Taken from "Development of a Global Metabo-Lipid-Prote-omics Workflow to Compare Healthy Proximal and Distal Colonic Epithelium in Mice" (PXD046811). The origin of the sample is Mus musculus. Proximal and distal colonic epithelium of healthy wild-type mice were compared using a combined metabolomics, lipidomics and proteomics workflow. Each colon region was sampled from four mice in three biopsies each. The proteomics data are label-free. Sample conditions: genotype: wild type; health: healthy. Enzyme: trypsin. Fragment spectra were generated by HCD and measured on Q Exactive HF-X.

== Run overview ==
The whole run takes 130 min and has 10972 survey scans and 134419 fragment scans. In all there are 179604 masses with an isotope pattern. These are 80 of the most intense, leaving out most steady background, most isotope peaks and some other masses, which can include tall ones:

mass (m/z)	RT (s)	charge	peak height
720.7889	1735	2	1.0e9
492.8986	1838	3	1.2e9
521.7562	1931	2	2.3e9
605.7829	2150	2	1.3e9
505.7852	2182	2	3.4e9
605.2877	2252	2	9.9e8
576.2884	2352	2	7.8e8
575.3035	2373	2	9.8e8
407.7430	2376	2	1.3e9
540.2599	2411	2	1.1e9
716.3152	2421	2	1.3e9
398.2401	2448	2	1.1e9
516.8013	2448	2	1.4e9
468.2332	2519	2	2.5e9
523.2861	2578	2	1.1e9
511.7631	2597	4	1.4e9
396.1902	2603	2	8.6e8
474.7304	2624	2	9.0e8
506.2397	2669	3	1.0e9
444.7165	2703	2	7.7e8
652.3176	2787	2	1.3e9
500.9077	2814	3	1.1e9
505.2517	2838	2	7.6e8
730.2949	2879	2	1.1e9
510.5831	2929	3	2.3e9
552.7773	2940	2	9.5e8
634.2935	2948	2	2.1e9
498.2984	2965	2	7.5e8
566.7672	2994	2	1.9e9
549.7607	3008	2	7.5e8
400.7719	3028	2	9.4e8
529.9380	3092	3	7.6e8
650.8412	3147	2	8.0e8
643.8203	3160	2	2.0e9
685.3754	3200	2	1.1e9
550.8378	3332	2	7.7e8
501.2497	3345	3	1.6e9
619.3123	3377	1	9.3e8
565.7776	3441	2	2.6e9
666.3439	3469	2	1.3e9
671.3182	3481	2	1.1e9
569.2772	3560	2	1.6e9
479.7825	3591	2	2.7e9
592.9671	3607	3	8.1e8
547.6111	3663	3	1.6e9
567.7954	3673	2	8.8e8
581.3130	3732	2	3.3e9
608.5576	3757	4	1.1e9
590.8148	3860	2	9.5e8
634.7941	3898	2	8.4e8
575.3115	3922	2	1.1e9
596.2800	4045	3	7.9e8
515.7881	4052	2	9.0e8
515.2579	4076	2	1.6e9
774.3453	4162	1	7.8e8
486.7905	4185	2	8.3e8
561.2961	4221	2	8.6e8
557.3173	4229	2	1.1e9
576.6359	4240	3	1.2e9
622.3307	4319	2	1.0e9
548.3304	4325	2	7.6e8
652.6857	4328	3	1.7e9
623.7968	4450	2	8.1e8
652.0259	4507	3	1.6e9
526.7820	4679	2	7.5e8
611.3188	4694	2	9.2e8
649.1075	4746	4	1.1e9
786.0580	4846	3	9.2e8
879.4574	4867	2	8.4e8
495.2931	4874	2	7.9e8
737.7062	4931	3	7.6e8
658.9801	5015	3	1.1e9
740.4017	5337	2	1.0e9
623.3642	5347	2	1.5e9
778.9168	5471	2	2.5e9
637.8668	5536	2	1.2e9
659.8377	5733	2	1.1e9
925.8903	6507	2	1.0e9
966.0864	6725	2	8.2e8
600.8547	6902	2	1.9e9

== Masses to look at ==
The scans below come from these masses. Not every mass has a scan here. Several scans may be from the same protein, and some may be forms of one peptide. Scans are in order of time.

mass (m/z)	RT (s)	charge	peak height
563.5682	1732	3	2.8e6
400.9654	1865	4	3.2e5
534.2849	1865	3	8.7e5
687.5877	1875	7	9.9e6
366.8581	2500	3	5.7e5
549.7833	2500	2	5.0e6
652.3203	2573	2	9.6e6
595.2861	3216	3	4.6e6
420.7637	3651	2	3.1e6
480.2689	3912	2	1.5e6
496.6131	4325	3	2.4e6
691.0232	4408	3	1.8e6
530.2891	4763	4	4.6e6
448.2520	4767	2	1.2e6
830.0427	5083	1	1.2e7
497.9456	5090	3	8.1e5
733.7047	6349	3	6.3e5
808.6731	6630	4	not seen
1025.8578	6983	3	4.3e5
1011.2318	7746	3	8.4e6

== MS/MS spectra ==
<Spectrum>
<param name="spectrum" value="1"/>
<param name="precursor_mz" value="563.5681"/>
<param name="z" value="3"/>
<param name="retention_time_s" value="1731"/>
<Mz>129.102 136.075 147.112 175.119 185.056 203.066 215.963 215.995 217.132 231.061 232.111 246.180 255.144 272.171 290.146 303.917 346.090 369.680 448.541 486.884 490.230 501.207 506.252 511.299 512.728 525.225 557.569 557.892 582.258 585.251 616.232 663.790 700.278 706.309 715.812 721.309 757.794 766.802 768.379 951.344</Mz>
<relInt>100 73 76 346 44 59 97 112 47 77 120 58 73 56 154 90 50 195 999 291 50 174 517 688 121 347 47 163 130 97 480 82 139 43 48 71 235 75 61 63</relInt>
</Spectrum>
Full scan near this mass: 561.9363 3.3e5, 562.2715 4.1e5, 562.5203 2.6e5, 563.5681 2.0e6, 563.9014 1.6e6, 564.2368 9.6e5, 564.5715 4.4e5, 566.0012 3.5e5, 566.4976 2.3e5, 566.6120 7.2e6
ID: DDDYRGGGDRYEDR - 0.99
From: Eukaryotic translation initiation factor 4B (Eif4b, Q8BGD9)
Interpreted peaks: [(136.075, "immonium Y"), (175.119, "y1+"), (203.066, "a2+"), (231.061, "b2+"), (290.146, "y2+"), (346.090, "b3+"), (369.680, "y5++"), (448.541, "y11+++"), (486.884, "y12+++"), (512.728, "y9++"), (525.225, "y13+++"), (557.569, "parent-H2O+++"), (557.892, "parent-NH3+++"), (582.258, "y4+"), (663.790, "y11-NH3++"), (700.278, "b12++"), (721.309, "y12-NH3++"), (757.794, "b13++"), (951.344, "b9+")]

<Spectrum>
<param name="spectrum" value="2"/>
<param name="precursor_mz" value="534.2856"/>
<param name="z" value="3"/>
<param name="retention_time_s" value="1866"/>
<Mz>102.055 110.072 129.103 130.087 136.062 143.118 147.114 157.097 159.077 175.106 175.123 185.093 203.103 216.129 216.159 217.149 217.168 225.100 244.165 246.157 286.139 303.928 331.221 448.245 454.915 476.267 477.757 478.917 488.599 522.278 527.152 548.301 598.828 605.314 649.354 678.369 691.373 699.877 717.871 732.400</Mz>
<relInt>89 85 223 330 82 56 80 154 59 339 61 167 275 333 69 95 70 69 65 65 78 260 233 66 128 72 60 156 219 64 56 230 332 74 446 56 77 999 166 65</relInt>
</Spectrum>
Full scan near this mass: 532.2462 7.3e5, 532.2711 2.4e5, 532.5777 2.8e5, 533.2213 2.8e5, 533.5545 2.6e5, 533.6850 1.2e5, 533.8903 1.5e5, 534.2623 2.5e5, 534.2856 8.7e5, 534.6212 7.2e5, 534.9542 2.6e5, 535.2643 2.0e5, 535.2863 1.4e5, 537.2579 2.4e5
ID: TTTTTTVVGGHVDRR - 0.90
From: Crystallin beta-gamma domain containing 2 (Crybg2, A0A2I3BQG2)
Interpreted peaks: [(110.072, "immonium H"), (129.103, "internal VG-CO"), (157.097, "internal VG"), (175.106, "a2+"), (185.093, "b2-H2O+"), (203.103, "b2+"), (286.139, "b3-H2O+"), (331.221, "y2+"), (448.245, "y8++"), (548.301, "y10++"), (598.828, "y11++"), (649.354, "y12++"), (699.877, "y13++")]

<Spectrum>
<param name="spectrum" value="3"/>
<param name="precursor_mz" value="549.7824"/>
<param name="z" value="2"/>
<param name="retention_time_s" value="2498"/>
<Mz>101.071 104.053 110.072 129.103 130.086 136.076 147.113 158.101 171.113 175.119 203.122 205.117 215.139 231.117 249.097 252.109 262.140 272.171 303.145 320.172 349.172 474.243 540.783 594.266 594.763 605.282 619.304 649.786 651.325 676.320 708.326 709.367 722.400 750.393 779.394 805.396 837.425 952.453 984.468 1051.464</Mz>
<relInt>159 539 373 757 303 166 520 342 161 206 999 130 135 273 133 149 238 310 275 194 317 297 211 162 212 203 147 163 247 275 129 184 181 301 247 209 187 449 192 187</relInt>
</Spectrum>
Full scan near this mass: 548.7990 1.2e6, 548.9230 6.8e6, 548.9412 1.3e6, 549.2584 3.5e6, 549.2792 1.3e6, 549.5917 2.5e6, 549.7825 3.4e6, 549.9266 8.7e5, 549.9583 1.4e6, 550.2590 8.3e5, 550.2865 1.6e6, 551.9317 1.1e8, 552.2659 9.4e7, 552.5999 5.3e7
ID: YRPSFVSDK - 0.99
From: Carboxylesterase 1C (Ces1c, P23953)
Interpreted peaks: [(129.103, "y1-H2O+"), (130.086, "y1-NH3+"), (136.076, "immonium Y"), (147.113, "y1+"), (262.140, "y2+"), (303.145, "b2-NH3+"), (320.172, "b2+"), (349.172, "y3+"), (540.783, "parent-H2O++"), (651.325, "b5+"), (722.400, "a6+"), (750.393, "b6+"), (779.394, "y7+"), (837.425, "b7+"), (952.453, "b8+")]

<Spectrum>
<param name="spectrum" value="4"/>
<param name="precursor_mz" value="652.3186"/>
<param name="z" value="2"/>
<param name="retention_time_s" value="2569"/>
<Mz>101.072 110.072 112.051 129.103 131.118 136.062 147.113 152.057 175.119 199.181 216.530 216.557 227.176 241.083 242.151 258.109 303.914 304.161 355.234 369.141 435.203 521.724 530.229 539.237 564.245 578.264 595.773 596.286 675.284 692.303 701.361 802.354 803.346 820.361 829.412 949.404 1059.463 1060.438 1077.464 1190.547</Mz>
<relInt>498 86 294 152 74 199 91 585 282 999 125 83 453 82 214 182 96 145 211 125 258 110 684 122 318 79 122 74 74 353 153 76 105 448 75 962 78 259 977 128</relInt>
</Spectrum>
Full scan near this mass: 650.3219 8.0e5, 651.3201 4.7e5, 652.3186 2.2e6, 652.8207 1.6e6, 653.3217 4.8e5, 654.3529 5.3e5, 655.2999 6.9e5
ID: ILQEQQEMER - 0.99
From: Harmonin (Ush1c, Q9ES64)
Interpreted peaks: [(101.072, "immonium Q"), (175.119, "y1+"), (199.181, "a2+"), (227.176, "b2+"), (242.151, "internal LQ"), (258.109, "internal QE"), (304.161, "y2+"), (355.234, "b3+"), (435.203, "y3+"), (530.229, "y8-H2O++"), (539.237, "y8++"), (564.245, "y4+"), (595.773, "y9++"), (692.303, "y5+"), (802.354, "y6-H2O+"), (820.361, "y6+"), (949.404, "y7+"), (1060.438, "y8-NH3+"), (1077.464, "y8+"), (1190.547, "y9+")]

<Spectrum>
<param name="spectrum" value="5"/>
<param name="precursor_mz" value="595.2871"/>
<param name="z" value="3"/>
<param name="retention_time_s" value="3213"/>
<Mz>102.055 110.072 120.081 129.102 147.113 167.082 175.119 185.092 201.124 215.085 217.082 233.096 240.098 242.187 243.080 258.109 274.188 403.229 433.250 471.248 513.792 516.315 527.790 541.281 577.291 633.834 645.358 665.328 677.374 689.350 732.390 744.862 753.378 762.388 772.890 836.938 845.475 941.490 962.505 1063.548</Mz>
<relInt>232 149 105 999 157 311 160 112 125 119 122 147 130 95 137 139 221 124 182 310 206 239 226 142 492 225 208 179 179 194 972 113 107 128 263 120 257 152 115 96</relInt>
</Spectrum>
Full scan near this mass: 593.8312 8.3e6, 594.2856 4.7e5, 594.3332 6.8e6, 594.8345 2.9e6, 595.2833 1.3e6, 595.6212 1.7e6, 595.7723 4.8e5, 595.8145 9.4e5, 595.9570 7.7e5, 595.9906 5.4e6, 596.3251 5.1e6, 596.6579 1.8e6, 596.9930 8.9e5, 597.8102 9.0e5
ID: EMEQISEEEEKFKK - 0.90
From: Harmonin (Ush1c, Q9ES64)
Interpreted peaks: [(102.055, "a1+"), (120.081, "immonium F"), (129.102, "y1-H2O+"), (147.113, "y1+"), (233.096, "a2+"), (243.080, "b2-H2O+"), (577.291, "y9++"), (633.834, "y10++"), (689.350, "y11-NH3++"), (753.378, "y12-H2O++"), (762.388, "y12++")]

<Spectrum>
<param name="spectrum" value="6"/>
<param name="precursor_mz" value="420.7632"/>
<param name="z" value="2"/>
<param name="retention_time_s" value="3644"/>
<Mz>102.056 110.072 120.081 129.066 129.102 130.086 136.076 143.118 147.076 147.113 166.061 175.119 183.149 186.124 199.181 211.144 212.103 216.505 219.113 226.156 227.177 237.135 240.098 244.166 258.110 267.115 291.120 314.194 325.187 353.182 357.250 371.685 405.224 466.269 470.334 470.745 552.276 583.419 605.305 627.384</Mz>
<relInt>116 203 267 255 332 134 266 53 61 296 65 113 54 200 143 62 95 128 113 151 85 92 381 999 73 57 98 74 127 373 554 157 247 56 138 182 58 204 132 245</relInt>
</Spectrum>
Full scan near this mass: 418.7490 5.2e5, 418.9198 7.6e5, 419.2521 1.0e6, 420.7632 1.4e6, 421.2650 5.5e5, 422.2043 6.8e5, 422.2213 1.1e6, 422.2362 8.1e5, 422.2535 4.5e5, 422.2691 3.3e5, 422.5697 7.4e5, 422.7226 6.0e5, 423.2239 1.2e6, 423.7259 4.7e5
ID: EQLILPK - 0.99
From: Harmonin (Ush1c, Q9ES64)
Interpreted peaks: [(102.056, "a1+"), (129.102, "y1-H2O+"), (130.086, "y1-NH3+"), (147.113, "y1+"), (183.149, "internal LP-CO"), (199.181, "internal LI-CO"), (211.144, "internal LP"), (226.156, "y2-H2O+"), (227.177, "internal LI"), (240.098, "b2-H2O+"), (244.166, "y2+"), (258.110, "b2+"), (353.182, "b3-H2O+"), (357.250, "y3+"), (466.269, "b4-H2O+"), (470.334, "y4+"), (583.419, "y5+")]

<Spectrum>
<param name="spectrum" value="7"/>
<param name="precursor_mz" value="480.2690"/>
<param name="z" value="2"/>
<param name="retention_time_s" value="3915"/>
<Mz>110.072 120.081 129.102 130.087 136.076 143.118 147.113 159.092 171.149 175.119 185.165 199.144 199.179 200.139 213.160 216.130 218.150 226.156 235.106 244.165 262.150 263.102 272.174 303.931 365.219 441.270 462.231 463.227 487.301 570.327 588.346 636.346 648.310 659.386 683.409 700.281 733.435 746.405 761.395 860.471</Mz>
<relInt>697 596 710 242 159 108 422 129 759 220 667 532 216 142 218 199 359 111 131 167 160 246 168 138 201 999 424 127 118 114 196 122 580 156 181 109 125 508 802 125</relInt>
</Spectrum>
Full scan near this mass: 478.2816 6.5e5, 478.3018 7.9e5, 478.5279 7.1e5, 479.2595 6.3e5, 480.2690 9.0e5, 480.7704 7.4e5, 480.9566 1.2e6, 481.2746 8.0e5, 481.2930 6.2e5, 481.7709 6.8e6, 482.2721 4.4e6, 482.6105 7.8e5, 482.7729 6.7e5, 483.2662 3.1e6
ID: VVLWAESR - 0.99
From: Crystallin beta-gamma domain containing 2 (Crybg2, A0A2I3BQG2)
Interpreted peaks: [(159.092, "immonium W"), (171.149, "a2+"), (175.119, "y1+"), (199.144, "b2+"), (262.150, "y2+"), (462.231, "y4+"), (648.310, "y5+"), (761.395, "y6+"), (860.471, "y7+")]
Probably mixed in: SGKSPILVATAVAAR/3 at m/z 480.96, with y5+ 487.301, b6+ 570.327, y6+ 588.346, y7+ 659.386, b7+ 683.409

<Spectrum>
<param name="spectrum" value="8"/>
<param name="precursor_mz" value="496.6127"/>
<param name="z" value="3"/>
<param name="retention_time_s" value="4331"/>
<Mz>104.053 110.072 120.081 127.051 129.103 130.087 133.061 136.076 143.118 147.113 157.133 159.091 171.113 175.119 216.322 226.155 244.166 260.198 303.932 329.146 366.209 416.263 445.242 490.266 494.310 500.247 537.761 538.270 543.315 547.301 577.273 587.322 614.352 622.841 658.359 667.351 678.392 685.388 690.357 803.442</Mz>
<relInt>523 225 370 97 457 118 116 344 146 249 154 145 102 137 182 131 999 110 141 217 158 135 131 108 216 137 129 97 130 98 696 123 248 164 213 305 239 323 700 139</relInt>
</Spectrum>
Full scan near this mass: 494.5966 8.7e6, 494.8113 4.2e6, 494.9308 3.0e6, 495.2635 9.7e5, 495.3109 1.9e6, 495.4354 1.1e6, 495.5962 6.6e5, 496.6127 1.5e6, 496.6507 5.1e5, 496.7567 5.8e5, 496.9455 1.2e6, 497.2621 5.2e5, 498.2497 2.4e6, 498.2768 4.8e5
ID: TVSRVAAPSLPDFK - 0.80
From: HSF-type DNA-binding domain-containing protein (Hsfy2, Q9D449), if the peptide is right
Interpreted peaks: [(120.081, "immonium F"), (130.087, "y1-NH3+"), (147.113, "y1+"), (543.315, "b5+"), (614.352, "b6+"), (685.388, "b7+")]

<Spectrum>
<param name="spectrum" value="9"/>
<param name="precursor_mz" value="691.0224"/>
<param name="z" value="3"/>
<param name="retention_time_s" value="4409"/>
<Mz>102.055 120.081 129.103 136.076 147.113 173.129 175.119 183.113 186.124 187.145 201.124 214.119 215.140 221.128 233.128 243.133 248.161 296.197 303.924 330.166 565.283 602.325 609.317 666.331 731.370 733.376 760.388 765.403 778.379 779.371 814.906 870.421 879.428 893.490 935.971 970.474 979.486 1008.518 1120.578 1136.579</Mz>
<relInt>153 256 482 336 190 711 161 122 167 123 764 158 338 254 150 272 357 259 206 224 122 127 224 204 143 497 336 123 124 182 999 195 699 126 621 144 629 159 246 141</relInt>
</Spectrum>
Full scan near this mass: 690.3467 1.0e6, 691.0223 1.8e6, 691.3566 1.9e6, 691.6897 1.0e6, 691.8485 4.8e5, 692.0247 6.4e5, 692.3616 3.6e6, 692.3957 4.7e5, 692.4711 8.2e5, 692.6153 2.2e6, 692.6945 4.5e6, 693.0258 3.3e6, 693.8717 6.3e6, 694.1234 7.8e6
ID: ISLEYSELQDKVTSTETK - 0.99
From: E3 ubiquitin-protein ligase BRE1B (Rnf40, Q3U319)
Interpreted peaks: [(102.055, "immonium E"), (129.103, "y1-H2O+"), (136.076, "immonium Y"), (147.113, "y1+"), (173.129, "a2+"), (183.113, "b2-H2O+"), (201.124, "b2+"), (215.140, "internal LE-CO"), (243.133, "internal LE"), (248.161, "y2+"), (296.197, "b3-H2O+"), (330.166, "internal SLE"), (565.283, "y5+"), (666.331, "y6+"), (733.376, "y13++"), (765.403, "y7+"), (814.906, "y14++"), (870.421, "y15-H2O++"), (879.428, "y15++"), (893.490, "y8+"), (935.971, "y16++"), (970.474, "y17-H2O++"), (979.486, "y17++"), (1008.518, "y9+"), (1136.579, "y10+")]

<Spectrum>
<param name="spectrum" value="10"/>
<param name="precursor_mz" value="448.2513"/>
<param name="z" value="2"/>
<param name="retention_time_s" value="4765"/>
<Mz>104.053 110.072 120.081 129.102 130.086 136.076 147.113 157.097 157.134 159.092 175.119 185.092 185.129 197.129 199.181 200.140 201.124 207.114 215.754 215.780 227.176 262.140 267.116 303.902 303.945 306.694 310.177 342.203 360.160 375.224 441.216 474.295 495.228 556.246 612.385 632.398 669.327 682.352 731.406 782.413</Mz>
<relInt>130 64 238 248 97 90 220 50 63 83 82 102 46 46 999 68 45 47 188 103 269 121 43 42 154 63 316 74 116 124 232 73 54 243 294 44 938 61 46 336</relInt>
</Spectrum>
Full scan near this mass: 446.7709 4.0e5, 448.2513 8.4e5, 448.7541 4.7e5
ID: LLLDMYK - 0.99
From: E3 ubiquitin-protein ligase BRE1B (Rnf40, Q3U319)
Interpreted peaks: [(104.053, "immonium M"), (129.102, "y1-H2O+"), (130.086, "y1-NH3+"), (136.076, "immonium Y"), (147.113, "y1+"), (199.181, "a2+"), (227.176, "b2+"), (310.177, "y2+"), (342.203, "internal LLD"), (360.160, "internal LDM"), (441.216, "y3+"), (556.246, "y4+"), (669.327, "y5+"), (782.413, "y6+")]

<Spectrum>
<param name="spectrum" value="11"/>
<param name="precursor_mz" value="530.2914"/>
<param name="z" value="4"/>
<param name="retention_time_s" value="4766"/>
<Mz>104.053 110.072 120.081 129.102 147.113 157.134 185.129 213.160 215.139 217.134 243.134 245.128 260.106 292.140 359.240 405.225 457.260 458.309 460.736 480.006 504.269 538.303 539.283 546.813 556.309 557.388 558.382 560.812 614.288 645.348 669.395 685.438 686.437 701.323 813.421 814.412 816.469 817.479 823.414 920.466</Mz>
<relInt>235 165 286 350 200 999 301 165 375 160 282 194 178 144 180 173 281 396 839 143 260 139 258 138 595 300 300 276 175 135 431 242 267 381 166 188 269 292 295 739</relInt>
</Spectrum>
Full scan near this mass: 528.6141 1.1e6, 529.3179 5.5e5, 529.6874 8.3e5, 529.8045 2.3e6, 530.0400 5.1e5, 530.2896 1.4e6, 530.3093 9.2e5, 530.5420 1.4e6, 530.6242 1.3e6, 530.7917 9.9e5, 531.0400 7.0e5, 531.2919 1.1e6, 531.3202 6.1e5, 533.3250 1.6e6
ID: no confident match

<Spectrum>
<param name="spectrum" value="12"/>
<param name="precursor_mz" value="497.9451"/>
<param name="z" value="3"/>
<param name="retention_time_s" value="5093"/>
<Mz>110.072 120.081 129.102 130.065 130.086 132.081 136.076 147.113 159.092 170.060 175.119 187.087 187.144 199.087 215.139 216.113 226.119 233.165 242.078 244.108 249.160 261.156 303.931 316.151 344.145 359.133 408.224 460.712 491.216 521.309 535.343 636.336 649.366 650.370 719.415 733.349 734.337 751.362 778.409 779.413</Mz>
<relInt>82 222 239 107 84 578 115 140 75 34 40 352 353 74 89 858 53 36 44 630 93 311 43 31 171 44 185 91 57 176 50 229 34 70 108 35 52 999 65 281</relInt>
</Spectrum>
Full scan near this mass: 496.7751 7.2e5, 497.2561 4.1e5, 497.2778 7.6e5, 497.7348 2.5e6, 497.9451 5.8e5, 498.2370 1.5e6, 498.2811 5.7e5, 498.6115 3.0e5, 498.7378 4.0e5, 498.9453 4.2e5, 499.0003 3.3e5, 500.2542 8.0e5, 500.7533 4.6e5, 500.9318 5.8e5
ID: HNLKLGFMSAFVK - 0.60
From: Dihydrolipoyllysine-residue succinyltransferase component of 2-oxoglutarate dehydrogenase complex, mitochondrial (Dlst, Q9D2G2), if the peptide is right
Interpreted peaks: [(110.072, "immonium H"), (120.081, "immonium F"), (129.102, "y1-H2O+"), (130.086, "y1-NH3+"), (147.113, "y1+")]

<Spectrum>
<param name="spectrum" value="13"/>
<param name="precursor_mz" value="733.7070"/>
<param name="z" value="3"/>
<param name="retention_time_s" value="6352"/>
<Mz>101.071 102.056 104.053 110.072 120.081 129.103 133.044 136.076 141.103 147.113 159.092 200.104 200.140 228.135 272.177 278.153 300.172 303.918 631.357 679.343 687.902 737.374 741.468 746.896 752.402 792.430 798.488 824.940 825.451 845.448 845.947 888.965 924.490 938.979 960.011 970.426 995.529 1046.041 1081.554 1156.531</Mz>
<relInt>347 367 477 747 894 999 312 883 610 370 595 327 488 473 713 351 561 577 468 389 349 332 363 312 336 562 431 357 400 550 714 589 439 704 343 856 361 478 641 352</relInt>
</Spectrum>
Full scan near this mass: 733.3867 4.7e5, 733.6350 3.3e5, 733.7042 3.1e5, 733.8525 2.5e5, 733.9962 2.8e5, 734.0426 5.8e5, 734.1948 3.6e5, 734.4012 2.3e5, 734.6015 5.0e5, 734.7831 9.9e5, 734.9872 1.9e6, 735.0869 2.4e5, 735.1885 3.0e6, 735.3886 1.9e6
ID: LWNAALGGFLSVPDHVEDMK - 0.90
From: Crystallin beta-gamma domain containing 2 (Crybg2, A0A2I3BQG2)
Interpreted peaks: [(102.056, "immonium E"), (104.053, "immonium M"), (110.072, "immonium H"), (120.081, "immonium F"), (129.103, "y1-H2O+"), (147.113, "y1+"), (159.092, "immonium W"), (228.135, "internal LGG"), (272.177, "a2+"), (278.153, "y2+"), (300.172, "b2+"), (970.426, "y8+"), (1156.531, "y10+")]

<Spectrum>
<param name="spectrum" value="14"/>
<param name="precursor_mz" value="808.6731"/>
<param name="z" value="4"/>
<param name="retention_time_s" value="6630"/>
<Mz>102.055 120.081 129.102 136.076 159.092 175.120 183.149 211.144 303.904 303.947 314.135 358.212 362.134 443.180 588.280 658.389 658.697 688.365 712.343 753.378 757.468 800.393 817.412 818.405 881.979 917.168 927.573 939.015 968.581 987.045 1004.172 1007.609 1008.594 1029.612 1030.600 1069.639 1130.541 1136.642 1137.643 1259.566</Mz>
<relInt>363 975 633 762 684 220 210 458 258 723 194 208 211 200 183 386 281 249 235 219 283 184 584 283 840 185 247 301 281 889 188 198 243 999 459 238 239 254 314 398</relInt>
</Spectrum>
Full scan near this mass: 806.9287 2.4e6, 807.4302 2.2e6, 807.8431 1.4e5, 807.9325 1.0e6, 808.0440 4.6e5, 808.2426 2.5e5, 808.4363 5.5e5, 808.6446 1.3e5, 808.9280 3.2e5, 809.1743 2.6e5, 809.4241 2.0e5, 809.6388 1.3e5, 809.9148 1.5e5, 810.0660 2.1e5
ID: KMDVTIEPSEEPLFPADELYGIVGANLKR - 0.90
From: Methylcrotonoyl-CoA carboxylase beta chain, mitochondrial (Mccc2, Q3ULD5)
Interpreted peaks: [(102.055, "immonium E"), (120.081, "immonium F"), (136.076, "immonium Y"), (175.120, "y1+"), (183.149, "internal PL-CO"), (211.144, "internal PL"), (314.135, "internal EPS"), (358.212, "internal PLF"), (443.180, "internal EPSE"), (688.365, "b6+"), (757.468, "y7+"), (800.393, "b7-NH3+"), (817.412, "b7+"), (881.979, "y16++"), (927.573, "y9+"), (987.045, "y18++"), (1130.541, "b10+")]

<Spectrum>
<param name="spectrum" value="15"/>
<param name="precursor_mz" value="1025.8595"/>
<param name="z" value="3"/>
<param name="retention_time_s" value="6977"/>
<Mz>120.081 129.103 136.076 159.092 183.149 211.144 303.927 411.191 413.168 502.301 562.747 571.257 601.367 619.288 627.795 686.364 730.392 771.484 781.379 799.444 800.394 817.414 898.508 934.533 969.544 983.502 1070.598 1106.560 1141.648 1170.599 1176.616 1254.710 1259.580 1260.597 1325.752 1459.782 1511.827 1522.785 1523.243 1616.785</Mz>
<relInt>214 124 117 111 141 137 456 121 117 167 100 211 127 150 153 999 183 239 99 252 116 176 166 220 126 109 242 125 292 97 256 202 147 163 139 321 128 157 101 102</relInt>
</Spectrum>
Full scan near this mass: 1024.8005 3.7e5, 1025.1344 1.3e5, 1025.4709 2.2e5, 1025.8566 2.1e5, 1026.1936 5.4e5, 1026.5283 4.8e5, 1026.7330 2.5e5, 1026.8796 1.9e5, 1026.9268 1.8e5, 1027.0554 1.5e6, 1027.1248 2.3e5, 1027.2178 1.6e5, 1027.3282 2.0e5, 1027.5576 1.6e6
ID: KMDVTIEPSEEPLFPADELYGIVGANLK - 0.90
From: Methylcrotonoyl-CoA carboxylase beta chain, mitochondrial (Mccc2, Q3ULD5)
Interpreted peaks: [(120.081, "immonium F"), (129.103, "y1-H2O+"), (136.076, "immonium Y"), (413.168, "internal PADE"), (502.301, "y5+"), (601.367, "y6+"), (730.392, "y14++"), (800.394, "b7-NH3+"), (817.414, "b7+"), (934.533, "y9+"), (1259.580, "b11+"), (1459.782, "y14+"), (1616.785, "b14+")]

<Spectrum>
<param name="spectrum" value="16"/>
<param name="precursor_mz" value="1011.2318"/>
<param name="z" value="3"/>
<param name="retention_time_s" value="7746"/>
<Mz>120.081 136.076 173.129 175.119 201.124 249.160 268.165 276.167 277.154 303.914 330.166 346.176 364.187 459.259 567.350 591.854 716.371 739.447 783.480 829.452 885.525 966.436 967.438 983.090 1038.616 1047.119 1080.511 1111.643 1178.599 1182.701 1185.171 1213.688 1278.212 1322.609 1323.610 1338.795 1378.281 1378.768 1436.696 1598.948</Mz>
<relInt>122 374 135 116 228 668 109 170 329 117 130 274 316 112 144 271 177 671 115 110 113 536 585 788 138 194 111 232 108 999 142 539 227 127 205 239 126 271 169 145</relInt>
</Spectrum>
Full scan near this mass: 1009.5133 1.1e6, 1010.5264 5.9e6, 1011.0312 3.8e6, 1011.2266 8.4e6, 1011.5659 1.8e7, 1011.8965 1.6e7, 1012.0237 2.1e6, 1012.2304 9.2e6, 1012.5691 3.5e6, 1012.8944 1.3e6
ID: YISLEGFEQPVAVFLGVPFAKPPLGSLR - 0.90
From: Carboxylesterase 1C (Ces1c, P23953)
Interpreted peaks: [(120.081, "immonium F"), (136.076, "immonium Y"), (173.129, "internal IS-CO"), (175.119, "y1+"), (201.124, "internal IS"), (249.160, "a2+"), (268.165, "internal PVA"), (277.154, "b2+"), (330.166, "internal SLE"), (346.176, "b3-H2O+"), (364.187, "b3+"), (459.259, "b4-H2O+"), (591.854, "y11++"), (739.447, "y7+"), (983.090, "y19++"), (1038.616, "y20-NH3++"), (1047.119, "y20++"), (1111.643, "y21++"), (1182.701, "y11+"), (1185.171, "y22++"), (1213.688, "y23++"), (1278.212, "y24++"), (1338.795, "y13+"), (1598.948, "y15+")]

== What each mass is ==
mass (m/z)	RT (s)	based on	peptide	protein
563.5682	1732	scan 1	DDDYRGGGDRYEDR	Eif4b
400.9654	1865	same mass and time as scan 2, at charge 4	TTTTTTVVGGHVDRR	Crybg2
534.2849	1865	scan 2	TTTTTTVVGGHVDRR	Crybg2
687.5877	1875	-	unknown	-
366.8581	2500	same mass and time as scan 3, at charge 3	YRPSFVSDK	Ces1c
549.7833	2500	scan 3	YRPSFVSDK	Ces1c
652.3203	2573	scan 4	ILQEQQEMER	Ush1c
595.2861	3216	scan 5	EMEQISEEEEKFKK	Ush1c
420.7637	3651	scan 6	EQLILPK	Ush1c
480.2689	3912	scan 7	VVLWAESR	Crybg2
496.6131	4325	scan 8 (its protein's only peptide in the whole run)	TVSRVAAPSLPDFK (uncertain)	Hsfy2, if the peptide is right (rests on one peptide)
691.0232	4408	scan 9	ISLEYSELQDKVTSTETK	Rnf40
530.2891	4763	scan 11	unknown	-
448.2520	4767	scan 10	LLLDMYK	Rnf40
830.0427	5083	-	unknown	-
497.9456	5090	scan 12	HNLKLGFMSAFVK (uncertain)	Dlst, if the peptide is right
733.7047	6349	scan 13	LWNAALGGFLSVPDHVEDMK	Crybg2
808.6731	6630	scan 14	KMDVTIEPSEEPLFPADELYGIVGANLKR	Mccc2
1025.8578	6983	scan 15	KMDVTIEPSEEPLFPADELYGIVGANLK	Mccc2
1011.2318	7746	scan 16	YISLEGFEQPVAVFLGVPFAKPPLGSLR	Ces1c

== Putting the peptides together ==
- Scans 2, 7 and 13: 3 peptides of Crystallin beta-gamma domain containing 2 (Crybg2, A0A2I3BQG2). These scans cover residues 487-501, 1697-1716 and 1762-1769 of its 1825 residues.
- Scans 3 and 16: 2 peptides of Carboxylesterase 1C (Ces1c, P23953). These scans cover residues 37-64 and 438-446 of its 554 residues.
- Scans 4, 5 and 6: 3 peptides of Harmonin (Ush1c, Q9ES64). These scans cover residues 330-339, 359-372 and 382-388 of its 910 residues.
- Scans 9 and 10: 2 peptides of E3 ubiquitin-protein ligase BRE1B (Rnf40, Q3U319). These scans cover residues 254-271 and 671-677 of its 1001 residues.
- Scans 14 and 15: 2 peptides of Methylcrotonoyl-CoA carboxylase beta chain, mitochondrial (Mccc2, Q3ULD5). These scans cover residues 299-327 of its 563 residues.